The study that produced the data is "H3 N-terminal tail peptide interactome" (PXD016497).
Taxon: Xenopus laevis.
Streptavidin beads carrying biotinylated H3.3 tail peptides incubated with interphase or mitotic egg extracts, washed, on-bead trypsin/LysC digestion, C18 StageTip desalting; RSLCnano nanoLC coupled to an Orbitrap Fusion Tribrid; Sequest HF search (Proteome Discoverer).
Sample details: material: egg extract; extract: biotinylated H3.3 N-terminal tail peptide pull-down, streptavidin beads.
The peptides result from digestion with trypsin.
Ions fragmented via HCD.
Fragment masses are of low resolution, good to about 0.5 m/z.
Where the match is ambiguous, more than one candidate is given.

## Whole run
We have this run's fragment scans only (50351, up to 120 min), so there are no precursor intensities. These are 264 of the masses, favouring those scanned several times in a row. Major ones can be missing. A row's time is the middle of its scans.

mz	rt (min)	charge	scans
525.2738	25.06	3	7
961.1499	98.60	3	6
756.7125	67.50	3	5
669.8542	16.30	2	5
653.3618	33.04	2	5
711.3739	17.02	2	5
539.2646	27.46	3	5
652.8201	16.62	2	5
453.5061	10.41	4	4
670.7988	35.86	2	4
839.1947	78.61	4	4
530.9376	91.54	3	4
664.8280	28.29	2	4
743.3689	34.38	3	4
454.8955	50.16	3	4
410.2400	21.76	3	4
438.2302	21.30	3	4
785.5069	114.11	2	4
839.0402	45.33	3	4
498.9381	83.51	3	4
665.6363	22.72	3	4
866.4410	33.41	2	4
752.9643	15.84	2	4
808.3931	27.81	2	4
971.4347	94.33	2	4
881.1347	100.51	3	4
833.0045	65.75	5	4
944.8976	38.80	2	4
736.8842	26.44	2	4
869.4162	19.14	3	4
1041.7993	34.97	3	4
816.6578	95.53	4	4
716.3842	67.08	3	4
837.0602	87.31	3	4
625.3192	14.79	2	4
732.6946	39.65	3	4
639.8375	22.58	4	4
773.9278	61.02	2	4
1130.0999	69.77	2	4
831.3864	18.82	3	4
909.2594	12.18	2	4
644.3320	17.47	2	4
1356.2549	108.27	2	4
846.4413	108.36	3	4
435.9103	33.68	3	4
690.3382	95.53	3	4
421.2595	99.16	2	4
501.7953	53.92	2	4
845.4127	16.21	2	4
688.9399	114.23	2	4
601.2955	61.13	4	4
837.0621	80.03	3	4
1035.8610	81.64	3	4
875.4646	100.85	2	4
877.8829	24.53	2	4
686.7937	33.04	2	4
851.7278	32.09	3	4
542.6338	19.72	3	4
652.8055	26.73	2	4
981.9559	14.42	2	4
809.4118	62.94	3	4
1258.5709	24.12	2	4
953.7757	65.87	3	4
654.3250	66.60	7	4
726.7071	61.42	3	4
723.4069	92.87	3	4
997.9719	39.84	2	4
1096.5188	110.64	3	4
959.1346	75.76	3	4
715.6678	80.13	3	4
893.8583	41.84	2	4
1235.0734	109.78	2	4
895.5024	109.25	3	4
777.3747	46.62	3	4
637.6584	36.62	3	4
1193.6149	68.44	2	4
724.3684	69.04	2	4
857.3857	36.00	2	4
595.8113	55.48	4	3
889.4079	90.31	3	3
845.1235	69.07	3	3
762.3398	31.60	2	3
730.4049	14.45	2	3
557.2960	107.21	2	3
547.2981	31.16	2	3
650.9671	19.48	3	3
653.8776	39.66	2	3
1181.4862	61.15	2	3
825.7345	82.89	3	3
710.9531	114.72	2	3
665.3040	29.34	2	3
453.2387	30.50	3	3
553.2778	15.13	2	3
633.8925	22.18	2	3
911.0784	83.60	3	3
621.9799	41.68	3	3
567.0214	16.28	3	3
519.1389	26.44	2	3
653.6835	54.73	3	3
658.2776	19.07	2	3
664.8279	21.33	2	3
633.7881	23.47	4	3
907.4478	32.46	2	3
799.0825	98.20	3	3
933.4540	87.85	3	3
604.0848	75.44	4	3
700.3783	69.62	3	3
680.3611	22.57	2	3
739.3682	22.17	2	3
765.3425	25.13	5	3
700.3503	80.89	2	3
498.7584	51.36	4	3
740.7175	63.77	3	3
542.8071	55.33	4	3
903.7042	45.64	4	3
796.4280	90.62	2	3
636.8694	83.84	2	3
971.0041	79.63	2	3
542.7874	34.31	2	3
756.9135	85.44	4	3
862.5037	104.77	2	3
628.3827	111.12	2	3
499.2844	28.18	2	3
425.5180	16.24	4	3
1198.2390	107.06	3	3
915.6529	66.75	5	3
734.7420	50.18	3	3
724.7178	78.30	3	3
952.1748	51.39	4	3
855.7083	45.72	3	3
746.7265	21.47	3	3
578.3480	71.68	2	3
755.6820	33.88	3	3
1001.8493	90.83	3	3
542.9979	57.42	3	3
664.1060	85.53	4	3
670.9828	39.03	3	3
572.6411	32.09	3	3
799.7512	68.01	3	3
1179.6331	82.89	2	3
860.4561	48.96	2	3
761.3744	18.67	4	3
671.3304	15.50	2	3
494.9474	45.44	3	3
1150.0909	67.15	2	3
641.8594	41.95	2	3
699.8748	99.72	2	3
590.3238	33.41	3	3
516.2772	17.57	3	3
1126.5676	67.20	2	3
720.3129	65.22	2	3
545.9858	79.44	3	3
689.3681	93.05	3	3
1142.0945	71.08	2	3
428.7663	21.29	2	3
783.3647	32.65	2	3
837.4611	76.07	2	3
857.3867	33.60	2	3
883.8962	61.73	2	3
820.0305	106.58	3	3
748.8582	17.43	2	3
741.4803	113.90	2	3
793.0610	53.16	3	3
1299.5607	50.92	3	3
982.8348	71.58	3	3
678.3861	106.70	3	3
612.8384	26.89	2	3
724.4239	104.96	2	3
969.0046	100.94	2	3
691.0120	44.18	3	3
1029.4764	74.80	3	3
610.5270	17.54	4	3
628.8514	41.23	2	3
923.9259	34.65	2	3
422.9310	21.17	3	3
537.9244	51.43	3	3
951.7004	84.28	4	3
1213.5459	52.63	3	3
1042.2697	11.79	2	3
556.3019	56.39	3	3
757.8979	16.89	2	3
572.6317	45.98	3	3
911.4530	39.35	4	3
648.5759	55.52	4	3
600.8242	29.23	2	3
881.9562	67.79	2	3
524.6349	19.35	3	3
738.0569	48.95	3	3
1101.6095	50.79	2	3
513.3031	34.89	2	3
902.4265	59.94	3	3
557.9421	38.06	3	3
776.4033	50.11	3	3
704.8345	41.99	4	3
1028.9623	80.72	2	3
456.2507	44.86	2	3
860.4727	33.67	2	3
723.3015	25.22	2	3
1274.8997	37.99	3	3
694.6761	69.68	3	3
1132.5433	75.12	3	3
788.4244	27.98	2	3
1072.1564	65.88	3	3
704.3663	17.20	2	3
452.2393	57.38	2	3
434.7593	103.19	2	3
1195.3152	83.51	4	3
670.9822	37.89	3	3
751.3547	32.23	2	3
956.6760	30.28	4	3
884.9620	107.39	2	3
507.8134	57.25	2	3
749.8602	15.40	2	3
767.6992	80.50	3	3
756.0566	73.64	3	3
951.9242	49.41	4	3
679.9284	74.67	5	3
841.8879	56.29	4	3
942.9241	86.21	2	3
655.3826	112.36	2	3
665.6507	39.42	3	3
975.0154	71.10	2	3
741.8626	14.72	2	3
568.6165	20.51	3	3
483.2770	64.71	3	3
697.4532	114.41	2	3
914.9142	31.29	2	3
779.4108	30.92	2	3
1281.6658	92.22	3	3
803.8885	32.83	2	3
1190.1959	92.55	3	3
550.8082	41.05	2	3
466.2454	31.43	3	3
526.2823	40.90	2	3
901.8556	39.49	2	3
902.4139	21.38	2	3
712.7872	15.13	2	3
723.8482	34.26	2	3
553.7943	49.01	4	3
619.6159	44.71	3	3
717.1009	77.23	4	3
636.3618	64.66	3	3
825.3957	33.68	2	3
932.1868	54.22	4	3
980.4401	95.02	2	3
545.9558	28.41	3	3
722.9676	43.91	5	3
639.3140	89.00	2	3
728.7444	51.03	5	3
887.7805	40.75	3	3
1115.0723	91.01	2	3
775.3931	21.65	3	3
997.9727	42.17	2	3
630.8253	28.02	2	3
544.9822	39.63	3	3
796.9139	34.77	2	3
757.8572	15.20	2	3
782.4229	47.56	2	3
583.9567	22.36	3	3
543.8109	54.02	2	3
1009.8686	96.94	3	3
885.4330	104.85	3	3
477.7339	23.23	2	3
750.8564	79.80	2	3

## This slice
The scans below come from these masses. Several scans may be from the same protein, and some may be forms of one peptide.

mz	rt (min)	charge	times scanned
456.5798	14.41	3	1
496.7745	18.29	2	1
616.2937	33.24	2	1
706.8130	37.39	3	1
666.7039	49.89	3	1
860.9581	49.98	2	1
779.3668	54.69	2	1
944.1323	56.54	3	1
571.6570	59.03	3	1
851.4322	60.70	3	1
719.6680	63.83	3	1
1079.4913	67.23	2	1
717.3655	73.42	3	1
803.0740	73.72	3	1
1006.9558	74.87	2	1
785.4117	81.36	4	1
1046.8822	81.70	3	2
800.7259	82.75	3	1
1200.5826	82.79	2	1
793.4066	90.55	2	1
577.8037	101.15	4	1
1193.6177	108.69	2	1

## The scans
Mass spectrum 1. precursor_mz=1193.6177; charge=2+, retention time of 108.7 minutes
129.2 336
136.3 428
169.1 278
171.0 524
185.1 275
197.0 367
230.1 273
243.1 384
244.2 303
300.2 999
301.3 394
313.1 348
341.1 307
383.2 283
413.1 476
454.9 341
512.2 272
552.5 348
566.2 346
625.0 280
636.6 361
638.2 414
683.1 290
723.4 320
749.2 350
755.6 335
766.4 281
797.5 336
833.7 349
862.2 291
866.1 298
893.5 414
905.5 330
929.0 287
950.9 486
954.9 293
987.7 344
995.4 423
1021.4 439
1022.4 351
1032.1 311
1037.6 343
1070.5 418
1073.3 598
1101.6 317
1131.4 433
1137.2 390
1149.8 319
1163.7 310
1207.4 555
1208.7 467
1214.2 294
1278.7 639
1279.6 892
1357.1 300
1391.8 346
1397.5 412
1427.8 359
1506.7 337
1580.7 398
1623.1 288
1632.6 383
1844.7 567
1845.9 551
Likeliest peptide: AVEIEPDQLLAWQGLGNLYEK
Certainty: 99%
From: Tetratricopeptide repeat protein 37 (ttc37, Q6DFB8)
Ion assignments:
b2 171.0
b3 300.2
b4 413.1
y6 723.4
y8 893.5
y17++ 987.7
b9 995.4
y9 1021.4
y9 isotope 1022.4
y10 1207.4
y11 1278.7
y12 1391.8
y14 1632.6
y16 1844.7
y16 isotope 1845.9

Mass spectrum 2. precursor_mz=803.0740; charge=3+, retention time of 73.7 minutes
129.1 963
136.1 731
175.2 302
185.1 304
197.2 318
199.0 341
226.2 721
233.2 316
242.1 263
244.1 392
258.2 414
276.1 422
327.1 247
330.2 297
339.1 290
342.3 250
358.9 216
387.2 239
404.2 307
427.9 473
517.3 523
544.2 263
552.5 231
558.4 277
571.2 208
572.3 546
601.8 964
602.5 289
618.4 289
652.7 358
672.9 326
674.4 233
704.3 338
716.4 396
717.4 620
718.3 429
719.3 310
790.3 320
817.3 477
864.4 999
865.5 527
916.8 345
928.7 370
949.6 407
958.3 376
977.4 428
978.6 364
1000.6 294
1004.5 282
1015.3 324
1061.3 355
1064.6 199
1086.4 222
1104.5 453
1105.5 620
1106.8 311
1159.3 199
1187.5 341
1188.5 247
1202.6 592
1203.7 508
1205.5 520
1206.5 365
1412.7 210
Likeliest peptide: KIEEAMDGTETPQLFTVLQEK
Certainty: 99%
From: Splicing factor 3B subunit 2 isoform X1 (sf3b2.S, A0A8J0V556)
Ion assignments:
b2 242.1
y2 276.1
y3 404.2
y4 517.3
b10-NH3++ or b10-H2O++ 544.2
b10++ 552.5
b5 571.2
y10++ 601.8
y11++ 652.7
y6 717.4
b7 817.3
y7 864.4
y7 isotope 865.5
b9-NH3 958.3
y8 977.4
b10-H2O 1086.4
b10 1104.5
y9 1105.5
y10 1202.6
y10 isotope 1203.7
b11 1205.5
b11 isotope 1206.5

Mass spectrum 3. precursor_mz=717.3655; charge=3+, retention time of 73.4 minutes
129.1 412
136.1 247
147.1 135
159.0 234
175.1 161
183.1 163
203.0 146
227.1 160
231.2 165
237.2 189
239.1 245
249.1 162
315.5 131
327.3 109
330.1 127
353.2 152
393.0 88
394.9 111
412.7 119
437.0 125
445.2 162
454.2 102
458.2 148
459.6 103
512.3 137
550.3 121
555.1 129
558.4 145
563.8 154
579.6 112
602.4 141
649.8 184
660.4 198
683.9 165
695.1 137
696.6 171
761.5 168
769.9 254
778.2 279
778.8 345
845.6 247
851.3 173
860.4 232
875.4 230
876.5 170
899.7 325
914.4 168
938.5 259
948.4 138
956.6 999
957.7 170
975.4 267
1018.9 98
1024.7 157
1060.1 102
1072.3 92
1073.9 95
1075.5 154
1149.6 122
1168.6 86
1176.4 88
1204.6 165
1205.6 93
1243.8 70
Likeliest peptide: unidentified

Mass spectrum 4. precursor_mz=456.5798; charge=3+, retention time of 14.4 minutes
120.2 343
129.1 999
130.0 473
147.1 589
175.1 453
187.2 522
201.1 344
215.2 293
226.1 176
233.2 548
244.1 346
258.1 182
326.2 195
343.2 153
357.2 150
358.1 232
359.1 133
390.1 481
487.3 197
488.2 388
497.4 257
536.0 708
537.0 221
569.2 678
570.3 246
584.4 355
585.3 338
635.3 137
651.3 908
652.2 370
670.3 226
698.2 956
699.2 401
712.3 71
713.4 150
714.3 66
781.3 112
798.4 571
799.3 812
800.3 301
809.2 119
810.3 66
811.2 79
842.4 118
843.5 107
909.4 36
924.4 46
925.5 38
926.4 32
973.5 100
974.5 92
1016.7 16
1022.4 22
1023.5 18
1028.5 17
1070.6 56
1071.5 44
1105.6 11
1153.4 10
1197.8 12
Likeliest peptide: EAPPMEKPEVIK
Certainty: 99%
From: Small ribosomal subunit protein uS19 (rps15, P20342)
Ion assignments:
y1-H2O 129.1
y1 147.1
b2 201.1
y6++ 357.2
y10+++ 390.1
y8++ 487.3
y4 488.2
y9++ 536.0
y10++ 584.4
y6 713.4
y6 isotope 714.3
y7 842.4
y8 973.5
y9 1070.6
y9 isotope 1071.5

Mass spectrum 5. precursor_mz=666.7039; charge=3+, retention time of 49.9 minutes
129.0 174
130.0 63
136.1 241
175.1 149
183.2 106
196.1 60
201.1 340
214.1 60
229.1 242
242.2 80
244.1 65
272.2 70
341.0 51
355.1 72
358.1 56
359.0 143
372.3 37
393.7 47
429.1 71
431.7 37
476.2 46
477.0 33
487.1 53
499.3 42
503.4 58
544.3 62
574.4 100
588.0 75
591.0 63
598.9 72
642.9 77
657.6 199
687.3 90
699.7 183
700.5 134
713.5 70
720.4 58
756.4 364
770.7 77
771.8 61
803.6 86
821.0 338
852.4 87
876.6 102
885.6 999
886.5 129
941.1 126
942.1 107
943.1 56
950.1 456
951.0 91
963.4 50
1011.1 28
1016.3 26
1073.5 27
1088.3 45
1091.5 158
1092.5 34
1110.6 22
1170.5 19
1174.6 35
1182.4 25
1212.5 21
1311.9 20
Likeliest peptide: VEEEINTLRQVLAAKER
Certainty: 99%
From: Tpd52 like 2b (XELAEV_18043622mg, A0A974H2I4)
Ion assignments:
y1 175.1
a2 201.1
b2 229.1
y7++ 393.7
b4 487.1
y4 503.4
y5 574.4
y11++ 642.9
y6 687.3
y12++ 699.7
y13++ 756.4
y14++ 821.0
y15-H2O++ 876.6
y15++ 885.6
y16-H2O++ 941.1
y16++ 950.1
b10 1212.5

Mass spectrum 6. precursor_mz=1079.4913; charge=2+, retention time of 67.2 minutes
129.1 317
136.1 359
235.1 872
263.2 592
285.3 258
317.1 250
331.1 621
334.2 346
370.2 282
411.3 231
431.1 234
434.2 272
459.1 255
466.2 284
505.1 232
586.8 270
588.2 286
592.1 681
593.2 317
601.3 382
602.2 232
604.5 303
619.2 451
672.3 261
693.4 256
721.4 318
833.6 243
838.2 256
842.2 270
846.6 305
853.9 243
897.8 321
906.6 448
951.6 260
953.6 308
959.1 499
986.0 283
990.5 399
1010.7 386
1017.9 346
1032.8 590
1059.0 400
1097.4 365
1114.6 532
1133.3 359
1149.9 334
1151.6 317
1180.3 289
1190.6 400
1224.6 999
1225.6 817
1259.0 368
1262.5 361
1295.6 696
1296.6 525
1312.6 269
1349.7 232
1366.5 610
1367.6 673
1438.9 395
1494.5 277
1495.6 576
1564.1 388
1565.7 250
Likeliest peptide: YVASGDAGAAAGESLFVSN[Deamidated]HAY
Certainty: 95%
From: a variant or close relative of Fructose-bisphosphate aldolase (aldoa.L, Q3KPP7)
Ion assignments:
a2 235.1
b2 263.2
b3-NH3 317.1
b3 334.2
y4 505.1
y5 592.1
a8 693.4
b8 721.4
y7 838.2
y8 951.6
b20++ 953.6
y11 1224.6
y11 isotope 1225.6
y12 1295.6
y12 isotope 1296.6
y13-NH3 1349.7
y13 1366.5
y15 1494.5
y16 1565.7

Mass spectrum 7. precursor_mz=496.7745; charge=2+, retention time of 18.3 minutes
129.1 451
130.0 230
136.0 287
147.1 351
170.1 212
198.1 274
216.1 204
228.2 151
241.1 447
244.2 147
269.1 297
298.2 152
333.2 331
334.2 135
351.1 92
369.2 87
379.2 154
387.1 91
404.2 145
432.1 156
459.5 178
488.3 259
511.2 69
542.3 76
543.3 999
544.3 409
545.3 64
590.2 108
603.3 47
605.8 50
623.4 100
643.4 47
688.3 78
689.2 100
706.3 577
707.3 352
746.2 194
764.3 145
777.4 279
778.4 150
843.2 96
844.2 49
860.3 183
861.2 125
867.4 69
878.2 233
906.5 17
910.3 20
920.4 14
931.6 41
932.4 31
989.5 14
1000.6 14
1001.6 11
Likeliest peptide: GGTAYPISVK
Certainty: 99%
From: methylcrotonoyl-CoA carboxylase (LOC108714206, A0A8J1MYD4)
Ion assignments:
y1-H2O 129.1
immonium Y 136.0
y1 147.1
b3-H2O 198.1
b3 216.1
y2-H2O 228.2
b4-H2O 269.1
y3 333.2
b5-H2O 432.1
y5 543.3
y5 isotope 544.3
y6-H2O 688.3
y6 706.3
y7 777.4
y7 isotope 778.4

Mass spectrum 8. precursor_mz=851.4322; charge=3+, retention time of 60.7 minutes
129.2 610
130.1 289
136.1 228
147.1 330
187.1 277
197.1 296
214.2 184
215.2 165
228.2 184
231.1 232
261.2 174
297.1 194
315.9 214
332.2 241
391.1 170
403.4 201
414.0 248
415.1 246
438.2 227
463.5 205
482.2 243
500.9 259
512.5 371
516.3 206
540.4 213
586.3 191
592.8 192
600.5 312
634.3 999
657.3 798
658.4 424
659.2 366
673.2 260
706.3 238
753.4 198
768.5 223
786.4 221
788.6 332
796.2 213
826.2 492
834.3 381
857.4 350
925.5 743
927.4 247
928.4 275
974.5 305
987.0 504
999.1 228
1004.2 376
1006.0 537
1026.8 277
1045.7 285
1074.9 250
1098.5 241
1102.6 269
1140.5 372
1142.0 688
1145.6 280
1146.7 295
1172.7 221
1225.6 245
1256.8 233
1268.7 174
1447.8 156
Likeliest peptide: RTVATEPAVVDELNEAAEPDLAGGK
Certainty: 99%
From: a variant or close relative of Splicing factor 3B subunit 2 isoform X1 (sf3b2.S, A0A8J0V556)
Ion assignments:
a1 or y1-H2O 129.2
y1 147.1
y2-NH3 187.1
y3 261.2
y4 332.2
b8++ 414.0
b9++ 463.5
y12++ 586.3
y7 657.3
y8 786.4
y9 857.4
b9 925.5
y10 928.4
b20-H2O++ 1045.7
y22++ 1098.5
b22++ 1146.7
b12 1268.7

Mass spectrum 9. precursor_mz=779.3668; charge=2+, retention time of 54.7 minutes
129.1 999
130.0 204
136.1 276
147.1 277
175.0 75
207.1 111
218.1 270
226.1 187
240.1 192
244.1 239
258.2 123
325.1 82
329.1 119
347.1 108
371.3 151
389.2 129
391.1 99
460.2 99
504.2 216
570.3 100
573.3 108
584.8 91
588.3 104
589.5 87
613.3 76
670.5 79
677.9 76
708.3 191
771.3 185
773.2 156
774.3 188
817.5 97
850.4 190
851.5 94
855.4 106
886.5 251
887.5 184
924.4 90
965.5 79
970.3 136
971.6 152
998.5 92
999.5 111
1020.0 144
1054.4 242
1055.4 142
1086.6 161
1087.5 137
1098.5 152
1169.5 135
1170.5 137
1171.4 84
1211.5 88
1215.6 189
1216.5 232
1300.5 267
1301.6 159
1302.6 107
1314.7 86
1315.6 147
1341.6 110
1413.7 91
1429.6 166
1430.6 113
Likeliest peptide: KEMDGFFDQLEAK
Certainty: 99%
From: DnaJ homolog subfamily C member 9 (XELAEV_18034826mg, A0A974CEM3)
Ion assignments:
y1-H2O 129.1
y1 147.1
y2 218.1
b2-H2O 240.1
b2 258.2
y3-H2O 329.1
y3 347.1
b3 389.2
y4 460.2
b4 504.2
y5-H2O 570.3
y5 588.3
b6 708.3
y7 850.4
y7 isotope 851.5
b7 855.4
b8 970.3
y9 1054.4
y9 isotope 1055.4
b9 1098.5
y10 1169.5
b10 1211.5
y11 1300.5
y11 isotope 1301.6
y12 1429.6
y12 isotope 1430.6

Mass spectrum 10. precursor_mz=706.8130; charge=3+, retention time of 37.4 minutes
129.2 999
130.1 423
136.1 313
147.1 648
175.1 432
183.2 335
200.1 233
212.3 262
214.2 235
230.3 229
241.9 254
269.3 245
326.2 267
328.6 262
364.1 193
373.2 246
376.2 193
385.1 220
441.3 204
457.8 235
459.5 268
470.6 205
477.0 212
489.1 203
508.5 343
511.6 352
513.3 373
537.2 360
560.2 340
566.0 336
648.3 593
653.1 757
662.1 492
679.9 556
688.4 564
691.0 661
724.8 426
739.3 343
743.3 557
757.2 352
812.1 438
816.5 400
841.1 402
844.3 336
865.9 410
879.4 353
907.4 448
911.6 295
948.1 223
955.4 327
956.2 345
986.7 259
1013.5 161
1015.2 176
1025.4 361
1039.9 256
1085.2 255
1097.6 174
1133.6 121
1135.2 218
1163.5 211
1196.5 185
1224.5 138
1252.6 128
Likeliest peptide: no confident match

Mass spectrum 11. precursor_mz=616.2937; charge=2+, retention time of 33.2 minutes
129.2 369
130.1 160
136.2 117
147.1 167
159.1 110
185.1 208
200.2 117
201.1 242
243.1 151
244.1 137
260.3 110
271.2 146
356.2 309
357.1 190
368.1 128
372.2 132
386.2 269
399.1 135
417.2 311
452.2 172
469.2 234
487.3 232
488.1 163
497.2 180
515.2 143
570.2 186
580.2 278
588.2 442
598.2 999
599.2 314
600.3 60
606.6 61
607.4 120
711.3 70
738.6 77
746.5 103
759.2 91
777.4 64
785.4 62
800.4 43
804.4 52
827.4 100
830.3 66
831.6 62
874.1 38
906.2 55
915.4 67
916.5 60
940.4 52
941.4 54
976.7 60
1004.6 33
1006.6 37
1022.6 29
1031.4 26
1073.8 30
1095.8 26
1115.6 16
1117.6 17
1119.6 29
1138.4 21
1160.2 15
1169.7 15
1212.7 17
Likeliest peptide: ELSSCSMHPLK
Certainty: 65%
Could also be: ASPETQEDVQK (prob. 20%)
Different peptides fit this precursor.
From: Uncharacterized protein LOC108701252 (LOC108701252, A0A1L8EVA0), if the peptide is right
Ion assignments for the leading candidate:
y1-H2O 129.2
y1 147.1
b2 243.1
y2 260.3
b4-H2O 399.1
b4 417.2
precursor-H2O++ 607.4

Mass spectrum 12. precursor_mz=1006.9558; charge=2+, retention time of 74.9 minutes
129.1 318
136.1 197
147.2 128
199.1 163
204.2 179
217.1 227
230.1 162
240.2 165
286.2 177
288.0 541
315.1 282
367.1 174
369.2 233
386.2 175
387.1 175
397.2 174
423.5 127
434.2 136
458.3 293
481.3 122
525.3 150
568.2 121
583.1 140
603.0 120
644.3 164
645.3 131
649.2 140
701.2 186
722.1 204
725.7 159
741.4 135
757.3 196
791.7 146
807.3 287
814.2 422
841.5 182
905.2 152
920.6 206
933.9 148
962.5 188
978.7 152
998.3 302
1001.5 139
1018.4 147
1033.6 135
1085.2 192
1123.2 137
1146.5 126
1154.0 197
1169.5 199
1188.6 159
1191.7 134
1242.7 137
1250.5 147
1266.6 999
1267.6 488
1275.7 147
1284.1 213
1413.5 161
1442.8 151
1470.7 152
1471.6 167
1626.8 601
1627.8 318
Likeliest peptide: QEGVEGFPTFNYYNYGK
Certainty: 99%
From: Protein disulfide-isomerase A5 (pdia5.L, Q6DF81)
Ion assignments:
y1-H2O 129.1
immonium Y 136.1
y1 147.2
y2 204.2
a2 230.1
b2-H2O 240.2
b3 315.1
y3 367.1
a4 386.2
b4-NH3 397.2
y4 481.3
b5-H2O 525.3
b6-NH3 583.1
y5 644.3
y6 807.3
precursor-H2O++ 998.3
y9 1169.5
b11-H2O 1188.6
y10 1266.6
y10 isotope 1267.6
y11 1413.5
y12 1470.7
y12 isotope 1471.6

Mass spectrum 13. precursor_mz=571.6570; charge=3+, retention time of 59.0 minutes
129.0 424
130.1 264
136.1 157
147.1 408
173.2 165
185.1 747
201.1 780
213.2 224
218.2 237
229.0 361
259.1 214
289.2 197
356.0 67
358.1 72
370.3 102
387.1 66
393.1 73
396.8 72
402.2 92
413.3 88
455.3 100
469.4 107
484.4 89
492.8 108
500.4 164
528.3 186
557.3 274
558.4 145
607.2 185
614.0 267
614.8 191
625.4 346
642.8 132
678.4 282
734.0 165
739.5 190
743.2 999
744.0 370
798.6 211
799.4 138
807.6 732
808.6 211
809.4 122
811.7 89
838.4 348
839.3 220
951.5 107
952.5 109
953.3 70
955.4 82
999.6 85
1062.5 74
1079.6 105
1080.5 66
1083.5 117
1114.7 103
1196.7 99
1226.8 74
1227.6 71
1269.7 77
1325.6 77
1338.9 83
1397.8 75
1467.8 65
Against scan 5, this peptide measures about 285.14 Da lighter. The peaks in common include that scan's b2. Moved by the same mass, divided by the ion's charge: scan 5's y4 to 218.2 (y2 here), y5 to 289.2 (y3 here), y6 to 402.2 (y4 here), y11++ to 500.4 (y9++ here), y12++ to 557.3 (y10++ here).
Likeliest peptide: VEEEINTLRQVLAAK
Certainty: 99%
From: Tpd52 like 2b (XELAEV_18043622mg, A0A974H2I4)
Ion assignments:
y1-H2O 129.0
y1 147.1
a2 201.1
y2 218.2
b2 229.0
y3 289.2
b3 358.1
y7++ 393.1
y4 402.2
y9++ 500.4
y10++ 557.3
b10++ 607.2
y11++ 614.0
y12++ 678.4
y13-H2O++ 734.0
b13-H2O++ 739.5
y13++ 743.2
y14-H2O++ 798.6
y14++ 807.6
y9 999.6
y11 1226.8
y11 isotope 1227.6

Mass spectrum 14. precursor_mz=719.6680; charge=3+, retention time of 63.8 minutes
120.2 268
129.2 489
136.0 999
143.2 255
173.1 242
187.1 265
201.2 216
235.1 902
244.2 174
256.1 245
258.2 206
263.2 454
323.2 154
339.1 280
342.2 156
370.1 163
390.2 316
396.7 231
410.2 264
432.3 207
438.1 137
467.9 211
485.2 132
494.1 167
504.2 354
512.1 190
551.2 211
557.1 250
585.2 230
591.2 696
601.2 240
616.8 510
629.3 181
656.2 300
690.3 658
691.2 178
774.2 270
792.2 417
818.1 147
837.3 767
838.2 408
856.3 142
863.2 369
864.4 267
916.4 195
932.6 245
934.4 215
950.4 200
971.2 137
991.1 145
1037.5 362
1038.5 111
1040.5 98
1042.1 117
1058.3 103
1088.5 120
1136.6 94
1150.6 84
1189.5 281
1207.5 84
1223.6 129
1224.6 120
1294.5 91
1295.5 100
Likeliest peptide: YVASGDAGAAAGESLFVSNHAY
Certainty: 99%
From: a variant or close relative of Fructose-bisphosphate aldolase (aldoa.L, Q3KPP7)
Ion assignments:
immonium F 120.2
immonium Y 136.0
a2 or y2-H2O 235.1
b2 263.2
y3 390.2
b11++ 467.9
y4 504.2
y5 591.2
y6 690.3
y6 isotope 691.2
b9 792.2
y7 837.3
y7 isotope 838.2
b10 863.2
b11-H2O 916.4
b11 934.4
y8 950.4
y9 1037.5
y9 isotope 1038.5
b14-H2O 1189.5
b14 1207.5
y11 1223.6
y11 isotope 1224.6
y12 1294.5

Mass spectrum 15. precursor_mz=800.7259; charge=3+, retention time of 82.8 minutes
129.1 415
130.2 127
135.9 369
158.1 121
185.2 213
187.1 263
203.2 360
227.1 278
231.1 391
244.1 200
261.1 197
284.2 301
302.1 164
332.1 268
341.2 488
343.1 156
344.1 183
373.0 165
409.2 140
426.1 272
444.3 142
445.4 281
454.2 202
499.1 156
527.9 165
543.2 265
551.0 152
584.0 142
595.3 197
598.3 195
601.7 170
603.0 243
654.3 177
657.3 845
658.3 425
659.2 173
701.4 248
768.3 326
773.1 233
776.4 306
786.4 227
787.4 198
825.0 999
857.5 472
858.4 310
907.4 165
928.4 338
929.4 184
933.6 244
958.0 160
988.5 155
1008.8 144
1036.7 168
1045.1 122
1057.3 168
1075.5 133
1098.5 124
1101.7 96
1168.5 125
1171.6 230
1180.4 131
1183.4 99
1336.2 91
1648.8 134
Likeliest peptide: MVATEAAVVDELNEAAEPDLAGGK
Certainty: 99%
From: Splicing factor 3B subunit 2 isoform X1 (sf3b2.S, A0A8J0V556)
Ion assignments:
y1-H2O 129.1
y2-NH3 187.1
a2 203.2
b2 231.1
y3-NH3 244.1
y3 261.1
b3-H2O 284.2
b3 302.1
y4 332.1
y5 445.4
y6-NH3 543.2
y7 657.3
y7 isotope 658.3
y8-H2O 768.3
y8 786.4
y9 857.5
y9 isotope 858.4
y10 928.4
y10 isotope 929.4
y11 1057.3
b11-H2O 1098.5
y12 1171.6

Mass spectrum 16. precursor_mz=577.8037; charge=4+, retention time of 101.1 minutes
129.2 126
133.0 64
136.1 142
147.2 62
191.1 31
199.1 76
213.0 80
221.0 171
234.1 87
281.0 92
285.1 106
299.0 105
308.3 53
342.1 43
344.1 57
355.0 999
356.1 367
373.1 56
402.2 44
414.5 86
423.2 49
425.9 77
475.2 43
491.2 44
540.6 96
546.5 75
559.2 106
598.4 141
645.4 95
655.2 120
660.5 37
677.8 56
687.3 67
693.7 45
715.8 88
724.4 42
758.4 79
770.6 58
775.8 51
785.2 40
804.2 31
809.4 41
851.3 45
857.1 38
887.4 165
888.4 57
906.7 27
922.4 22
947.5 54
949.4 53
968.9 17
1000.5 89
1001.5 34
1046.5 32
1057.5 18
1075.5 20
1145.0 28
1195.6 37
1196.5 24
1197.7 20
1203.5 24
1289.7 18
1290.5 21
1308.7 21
Likeliest peptide: YLRIPDEIIDMVKEEVMSK
Certainty: 99%
From: U6 snRNA-associated Sm-like protein LSm4 (lsm4.S, Q5U5A5)
Ion assignments:
immonium Y 136.1
y1 147.2
y2 234.1
y9-H2O+++ 355.0
y9++ 540.6
y10++ 598.4
y11++ 655.2
b6 758.4
y13++ 775.8
b7 887.4
b7 isotope 888.4
y8 949.4
b8 1000.5
b8 isotope 1001.5
y10 1195.6
y10 isotope 1196.5
y11 1308.7

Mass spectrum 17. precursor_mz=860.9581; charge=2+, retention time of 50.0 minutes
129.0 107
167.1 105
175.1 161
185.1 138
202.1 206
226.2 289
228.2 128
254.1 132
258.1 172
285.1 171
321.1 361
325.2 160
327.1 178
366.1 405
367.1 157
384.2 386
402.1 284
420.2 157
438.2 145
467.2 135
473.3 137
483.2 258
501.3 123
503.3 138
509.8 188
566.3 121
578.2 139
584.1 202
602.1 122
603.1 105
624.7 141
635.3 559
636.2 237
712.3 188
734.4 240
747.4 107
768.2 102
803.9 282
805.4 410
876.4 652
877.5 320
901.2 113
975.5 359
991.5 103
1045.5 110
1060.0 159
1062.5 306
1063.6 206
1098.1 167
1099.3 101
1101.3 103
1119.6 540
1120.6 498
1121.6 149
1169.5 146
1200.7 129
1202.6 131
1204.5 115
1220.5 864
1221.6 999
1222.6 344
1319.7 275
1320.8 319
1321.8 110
Likeliest peptide: GSVSAVTGSVAAVGSAVSSK
Certainty: 99%
From: Transmembrane protein 263-A (tmem263-a, Q640X6)
Ion assignments:
y1-H2O 129.0
b3-H2O 226.2
y3 321.1
b5-H2O 384.2
b5 402.1
y4 420.2
b6-H2O 483.2
b6 501.3
y6 578.2
y7 635.3
y7 isotope 636.2
y8 734.4
y9 805.4
y10 876.4
y10 isotope 877.5
y11 975.5
y12-NH3 1045.5
y12 1062.5
y12 isotope 1063.6
y13 1119.6
y14-H2O or a15 1202.6
y14 1220.5
y15 1319.7

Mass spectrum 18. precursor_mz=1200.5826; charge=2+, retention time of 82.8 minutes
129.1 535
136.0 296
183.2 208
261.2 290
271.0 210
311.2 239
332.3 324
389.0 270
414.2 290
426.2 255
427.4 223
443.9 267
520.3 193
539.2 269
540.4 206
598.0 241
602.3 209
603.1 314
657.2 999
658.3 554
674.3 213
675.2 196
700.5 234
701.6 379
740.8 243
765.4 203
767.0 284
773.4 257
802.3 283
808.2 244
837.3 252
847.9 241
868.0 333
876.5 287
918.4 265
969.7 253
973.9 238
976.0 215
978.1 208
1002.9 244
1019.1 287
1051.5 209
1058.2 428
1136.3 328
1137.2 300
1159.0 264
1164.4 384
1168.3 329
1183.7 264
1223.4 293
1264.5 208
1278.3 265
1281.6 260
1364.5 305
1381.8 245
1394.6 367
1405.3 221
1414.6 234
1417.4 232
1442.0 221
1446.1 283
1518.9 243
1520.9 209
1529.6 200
Same neutral mass as scan 15, in a different charge state and at about the same time. Shared peaks include that scan's y3, y4 and y7.
Likeliest peptide: MVATEAAVVDELNEAAEPDLAGGK
Certainty: 90%
From: Splicing factor 3B subunit 2 isoform X1 (sf3b2.S, A0A8J0V556)
Ion assignments:
y1-H2O 129.1
y3 261.2
y4 332.3
b6 603.1
y7 657.2
y7 isotope 658.3
b7 674.3
b8 773.4

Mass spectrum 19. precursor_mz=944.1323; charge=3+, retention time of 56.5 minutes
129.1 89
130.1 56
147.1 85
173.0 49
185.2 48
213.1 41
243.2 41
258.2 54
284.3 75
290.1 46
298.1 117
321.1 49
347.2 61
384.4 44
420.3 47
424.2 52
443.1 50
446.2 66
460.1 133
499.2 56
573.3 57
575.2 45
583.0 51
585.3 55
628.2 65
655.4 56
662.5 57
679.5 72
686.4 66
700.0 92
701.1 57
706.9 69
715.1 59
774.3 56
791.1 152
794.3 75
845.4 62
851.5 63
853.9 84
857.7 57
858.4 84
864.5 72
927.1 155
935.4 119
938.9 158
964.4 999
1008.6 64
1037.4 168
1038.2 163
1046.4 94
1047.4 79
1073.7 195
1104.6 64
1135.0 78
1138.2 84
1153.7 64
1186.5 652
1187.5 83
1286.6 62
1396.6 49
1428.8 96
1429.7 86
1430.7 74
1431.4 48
Likeliest peptide: IGSSDPEAFPDASQPSVGQVARVDVSSK
Certainty: 90%
From: (E3-independent) E2 ubiquitin-conjugating enzyme (LOC108701130, A0A8J1LUY0)
Ion assignments:
y1-H2O 129.1
y1 147.1
b3 258.2
y3 321.1
y4 420.3
b5 460.1
y11++ 573.3
b7 686.4
y14++ 715.1
y23+++ 791.1
y17++ or y25+++ 858.4
b19-H2O++ 927.1
y19++ 964.4
y20++ 1037.4
y23++ 1186.5
y14 1428.8
y14 isotope 1429.7

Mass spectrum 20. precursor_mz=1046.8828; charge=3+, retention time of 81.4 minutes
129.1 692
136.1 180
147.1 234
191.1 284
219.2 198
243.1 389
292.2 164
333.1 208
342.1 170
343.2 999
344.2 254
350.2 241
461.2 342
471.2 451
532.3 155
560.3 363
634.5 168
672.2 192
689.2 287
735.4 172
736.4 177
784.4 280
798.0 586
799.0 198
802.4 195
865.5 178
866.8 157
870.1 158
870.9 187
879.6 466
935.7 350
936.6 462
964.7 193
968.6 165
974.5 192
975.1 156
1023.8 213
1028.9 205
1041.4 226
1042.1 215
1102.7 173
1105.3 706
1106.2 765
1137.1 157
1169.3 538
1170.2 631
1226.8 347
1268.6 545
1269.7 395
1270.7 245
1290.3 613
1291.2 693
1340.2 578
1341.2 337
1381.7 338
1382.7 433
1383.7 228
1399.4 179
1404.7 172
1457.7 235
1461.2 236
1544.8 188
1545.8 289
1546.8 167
Likeliest peptide: AFNQVEIKPEMIGHYLGEFSITYKPVK
Certainty: 99%
From: Small ribosomal subunit protein uS19 (rps15, P20342)
Ion assignments:
y1-H2O 129.1
immonium Y 136.1
y1 147.1
a2 191.1
b2 219.2
b3 333.1
y3 343.2
b4 461.2
y4 471.2
a5 or b14+++ 532.3
b5 560.3
b6-NH3 672.2
b6 689.2
y6 735.4
b7-H2O 784.4
b14++ 798.0
b7 802.4
y15++ 870.1
b15++ 879.6
y8 or b16++ 935.7
b17++ 964.7
y25+++ 974.5
b18++ 1028.9
b19++ 1102.7
y19++ 1105.3
b20-H2O++ 1137.1
y20++ 1169.3
y11 1268.6
y11 isotope 1269.7
y22++ 1290.3
y23++ 1340.2
y12 1381.7
b12-H2O 1382.7
b12-H2O isotope 1383.7
b13 1457.7
y25++ 1461.2
y13 1544.8

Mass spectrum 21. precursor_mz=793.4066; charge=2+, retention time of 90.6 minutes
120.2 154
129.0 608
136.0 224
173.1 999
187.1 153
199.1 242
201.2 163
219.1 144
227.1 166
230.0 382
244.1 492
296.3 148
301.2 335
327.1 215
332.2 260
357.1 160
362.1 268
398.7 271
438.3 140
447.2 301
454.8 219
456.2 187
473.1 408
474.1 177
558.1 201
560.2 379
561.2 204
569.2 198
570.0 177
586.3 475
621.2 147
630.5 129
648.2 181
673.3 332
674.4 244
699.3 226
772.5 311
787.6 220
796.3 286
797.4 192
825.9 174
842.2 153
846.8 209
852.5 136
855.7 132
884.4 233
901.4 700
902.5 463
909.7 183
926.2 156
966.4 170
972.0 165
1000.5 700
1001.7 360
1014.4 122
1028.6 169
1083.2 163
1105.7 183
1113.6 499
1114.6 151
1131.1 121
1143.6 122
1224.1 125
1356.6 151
Likeliest peptide: NDDQLVEVLLDNAK
Certainty: 99%
From: Tetratricopeptide repeat protein 37 (ttc37, Q6DFB8)
Ion assignments:
y1-H2O 129.0
y2-NH3 201.2
b2 230.0
b3-H2O 327.1
y3 332.2
y4 447.2
b4-NH3 456.2
b4 473.1
b4 isotope 474.1
a5 558.1
y5 560.2
b5-NH3 569.2
b5 586.3
y6 673.3
y7 772.5
b7-H2O 796.3
y8 901.4
y8 isotope 902.5
y9 1000.5
y9 isotope 1001.7
y10 1113.6
y10 isotope 1114.6
y12 1356.6

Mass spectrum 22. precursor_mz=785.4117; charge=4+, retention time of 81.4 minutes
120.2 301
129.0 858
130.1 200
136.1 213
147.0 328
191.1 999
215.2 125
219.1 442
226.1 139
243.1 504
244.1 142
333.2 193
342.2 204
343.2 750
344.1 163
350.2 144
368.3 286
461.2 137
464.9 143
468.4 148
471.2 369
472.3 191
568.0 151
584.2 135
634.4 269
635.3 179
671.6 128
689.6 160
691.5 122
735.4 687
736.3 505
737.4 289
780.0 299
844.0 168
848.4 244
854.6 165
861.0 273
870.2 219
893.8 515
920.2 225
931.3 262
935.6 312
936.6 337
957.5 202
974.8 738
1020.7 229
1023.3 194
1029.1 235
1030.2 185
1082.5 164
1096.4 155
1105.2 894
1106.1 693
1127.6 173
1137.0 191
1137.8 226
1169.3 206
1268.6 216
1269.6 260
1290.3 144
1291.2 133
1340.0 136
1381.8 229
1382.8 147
The same neutral mass as scan 20, at another charge and at about the same time. Recurring here: scan 20's y6, y11, y12, y15++, y19++, y20++, y22++ and y23++.
Likeliest peptide: AFNQVEIKPEMIGHYLGEFSITYKPVK
Certainty: 99%
From: Small ribosomal subunit protein uS19 (rps15, P20342)
Ion assignments:
immonium F 120.2
y1-H2O 129.0
immonium Y 136.1
y1 147.0
a2 191.1
b2 219.1
b3 333.2
y3 343.2
y6++ 368.3
b4 461.2
y8++ 468.4
y4 471.2
y5 634.4
y12++ 691.5
y6 735.4
y20+++ 780.0
y7 848.4
y15++ 870.2
y23+++ 893.8
y8 935.6
y26+++ 1023.3
b18++ 1029.1
y9 1082.5
y19++ 1105.2
b20-H2O++ 1137.0
y20++ 1169.3
y11 1268.6
b11-H2O 1269.6
y22++ 1290.3
y23++ 1340.0
y12 1381.8
y12 isotope 1382.8

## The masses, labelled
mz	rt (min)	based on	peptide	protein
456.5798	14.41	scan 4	EAPPMEKPEVIK	rps15
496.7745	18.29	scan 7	GGTAYPISVK	methylcrotonoyl-CoA carboxylase (A0A8J1MYD4)
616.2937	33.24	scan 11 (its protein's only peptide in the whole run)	ELSSCSMHPLK (uncertain)	Uncharacterized protein LOC108701252 (A0A1L8EVA0), if the peptide is right (rests on one peptide)
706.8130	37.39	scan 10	unknown	-
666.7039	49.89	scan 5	VEEEINTLRQVLAAKER	Tpd52 like 2b (A0A974H2I4)
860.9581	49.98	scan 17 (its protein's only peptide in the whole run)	GSVSAVTGSVAAVGSAVSSK	tmem263-a (rests on one peptide)
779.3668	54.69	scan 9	KEMDGFFDQLEAK	DnaJ homolog subfamily C member 9 (A0A974CEM3)
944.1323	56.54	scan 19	IGSSDPEAFPDASQPSVGQVARVDVSSK	(E3-independent) E2 ubiquitin-conjugating enzyme (A0A8J1LUY0)
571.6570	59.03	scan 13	VEEEINTLRQVLAAK	Tpd52 like 2b (A0A974H2I4)
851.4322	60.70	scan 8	RTVATEPAVVDELNEAAEPDLAGGK	a variant or close relative of sf3b2.S
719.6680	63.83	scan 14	YVASGDAGAAAGESLFVSNHAY	a variant or close relative of aldoa.L
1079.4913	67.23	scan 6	YVASGDAGAAAGESLFVSN[Deamidated]HAY	a variant or close relative of aldoa.L
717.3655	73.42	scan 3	unknown	-
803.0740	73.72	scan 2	KIEEAMDGTETPQLFTVLQEK	sf3b2.S
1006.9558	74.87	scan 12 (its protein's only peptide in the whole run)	QEGVEGFPTFNYYNYGK	pdia5.L (rests on one peptide)
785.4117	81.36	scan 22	AFNQVEIKPEMIGHYLGEFSITYKPVK	rps15
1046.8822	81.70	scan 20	AFNQVEIKPEMIGHYLGEFSITYKPVK	rps15
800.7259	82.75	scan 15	MVATEAAVVDELNEAAEPDLAGGK	sf3b2.S
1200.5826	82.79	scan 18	MVATEAAVVDELNEAAEPDLAGGK	sf3b2.S
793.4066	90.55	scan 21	NDDQLVEVLLDNAK	ttc37
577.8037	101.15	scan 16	YLRIPDEIIDMVKEEVMSK	lsm4.S
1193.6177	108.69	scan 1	AVEIEPDQLLAWQGLGNLYEK	ttc37

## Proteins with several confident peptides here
- Scans 1 and 21: 2 peptides of Tetratricopeptide repeat protein 37 (ttc37, Q6DFB8). These scans cover residues 66-86 and 1533-1546 of its 1564 residues.
- Scans 2, 8, 15 and 18: 3 peptides of Splicing factor 3B subunit 2 isoform X1 (sf3b2.S, A0A8J0V556) or of its close relatives.
- Scans 4, 20 and 22: 2 peptides of Small ribosomal subunit protein uS19 (rps15, P20342). These scans cover residues 66-77 and 101-127 of its 145 residues.
- Scans 5 and 13: 2 peptides of Tpd52 like 2b (XELAEV_18043622mg, A0A974H2I4). These scans cover residues 63-79 of its 224 residues.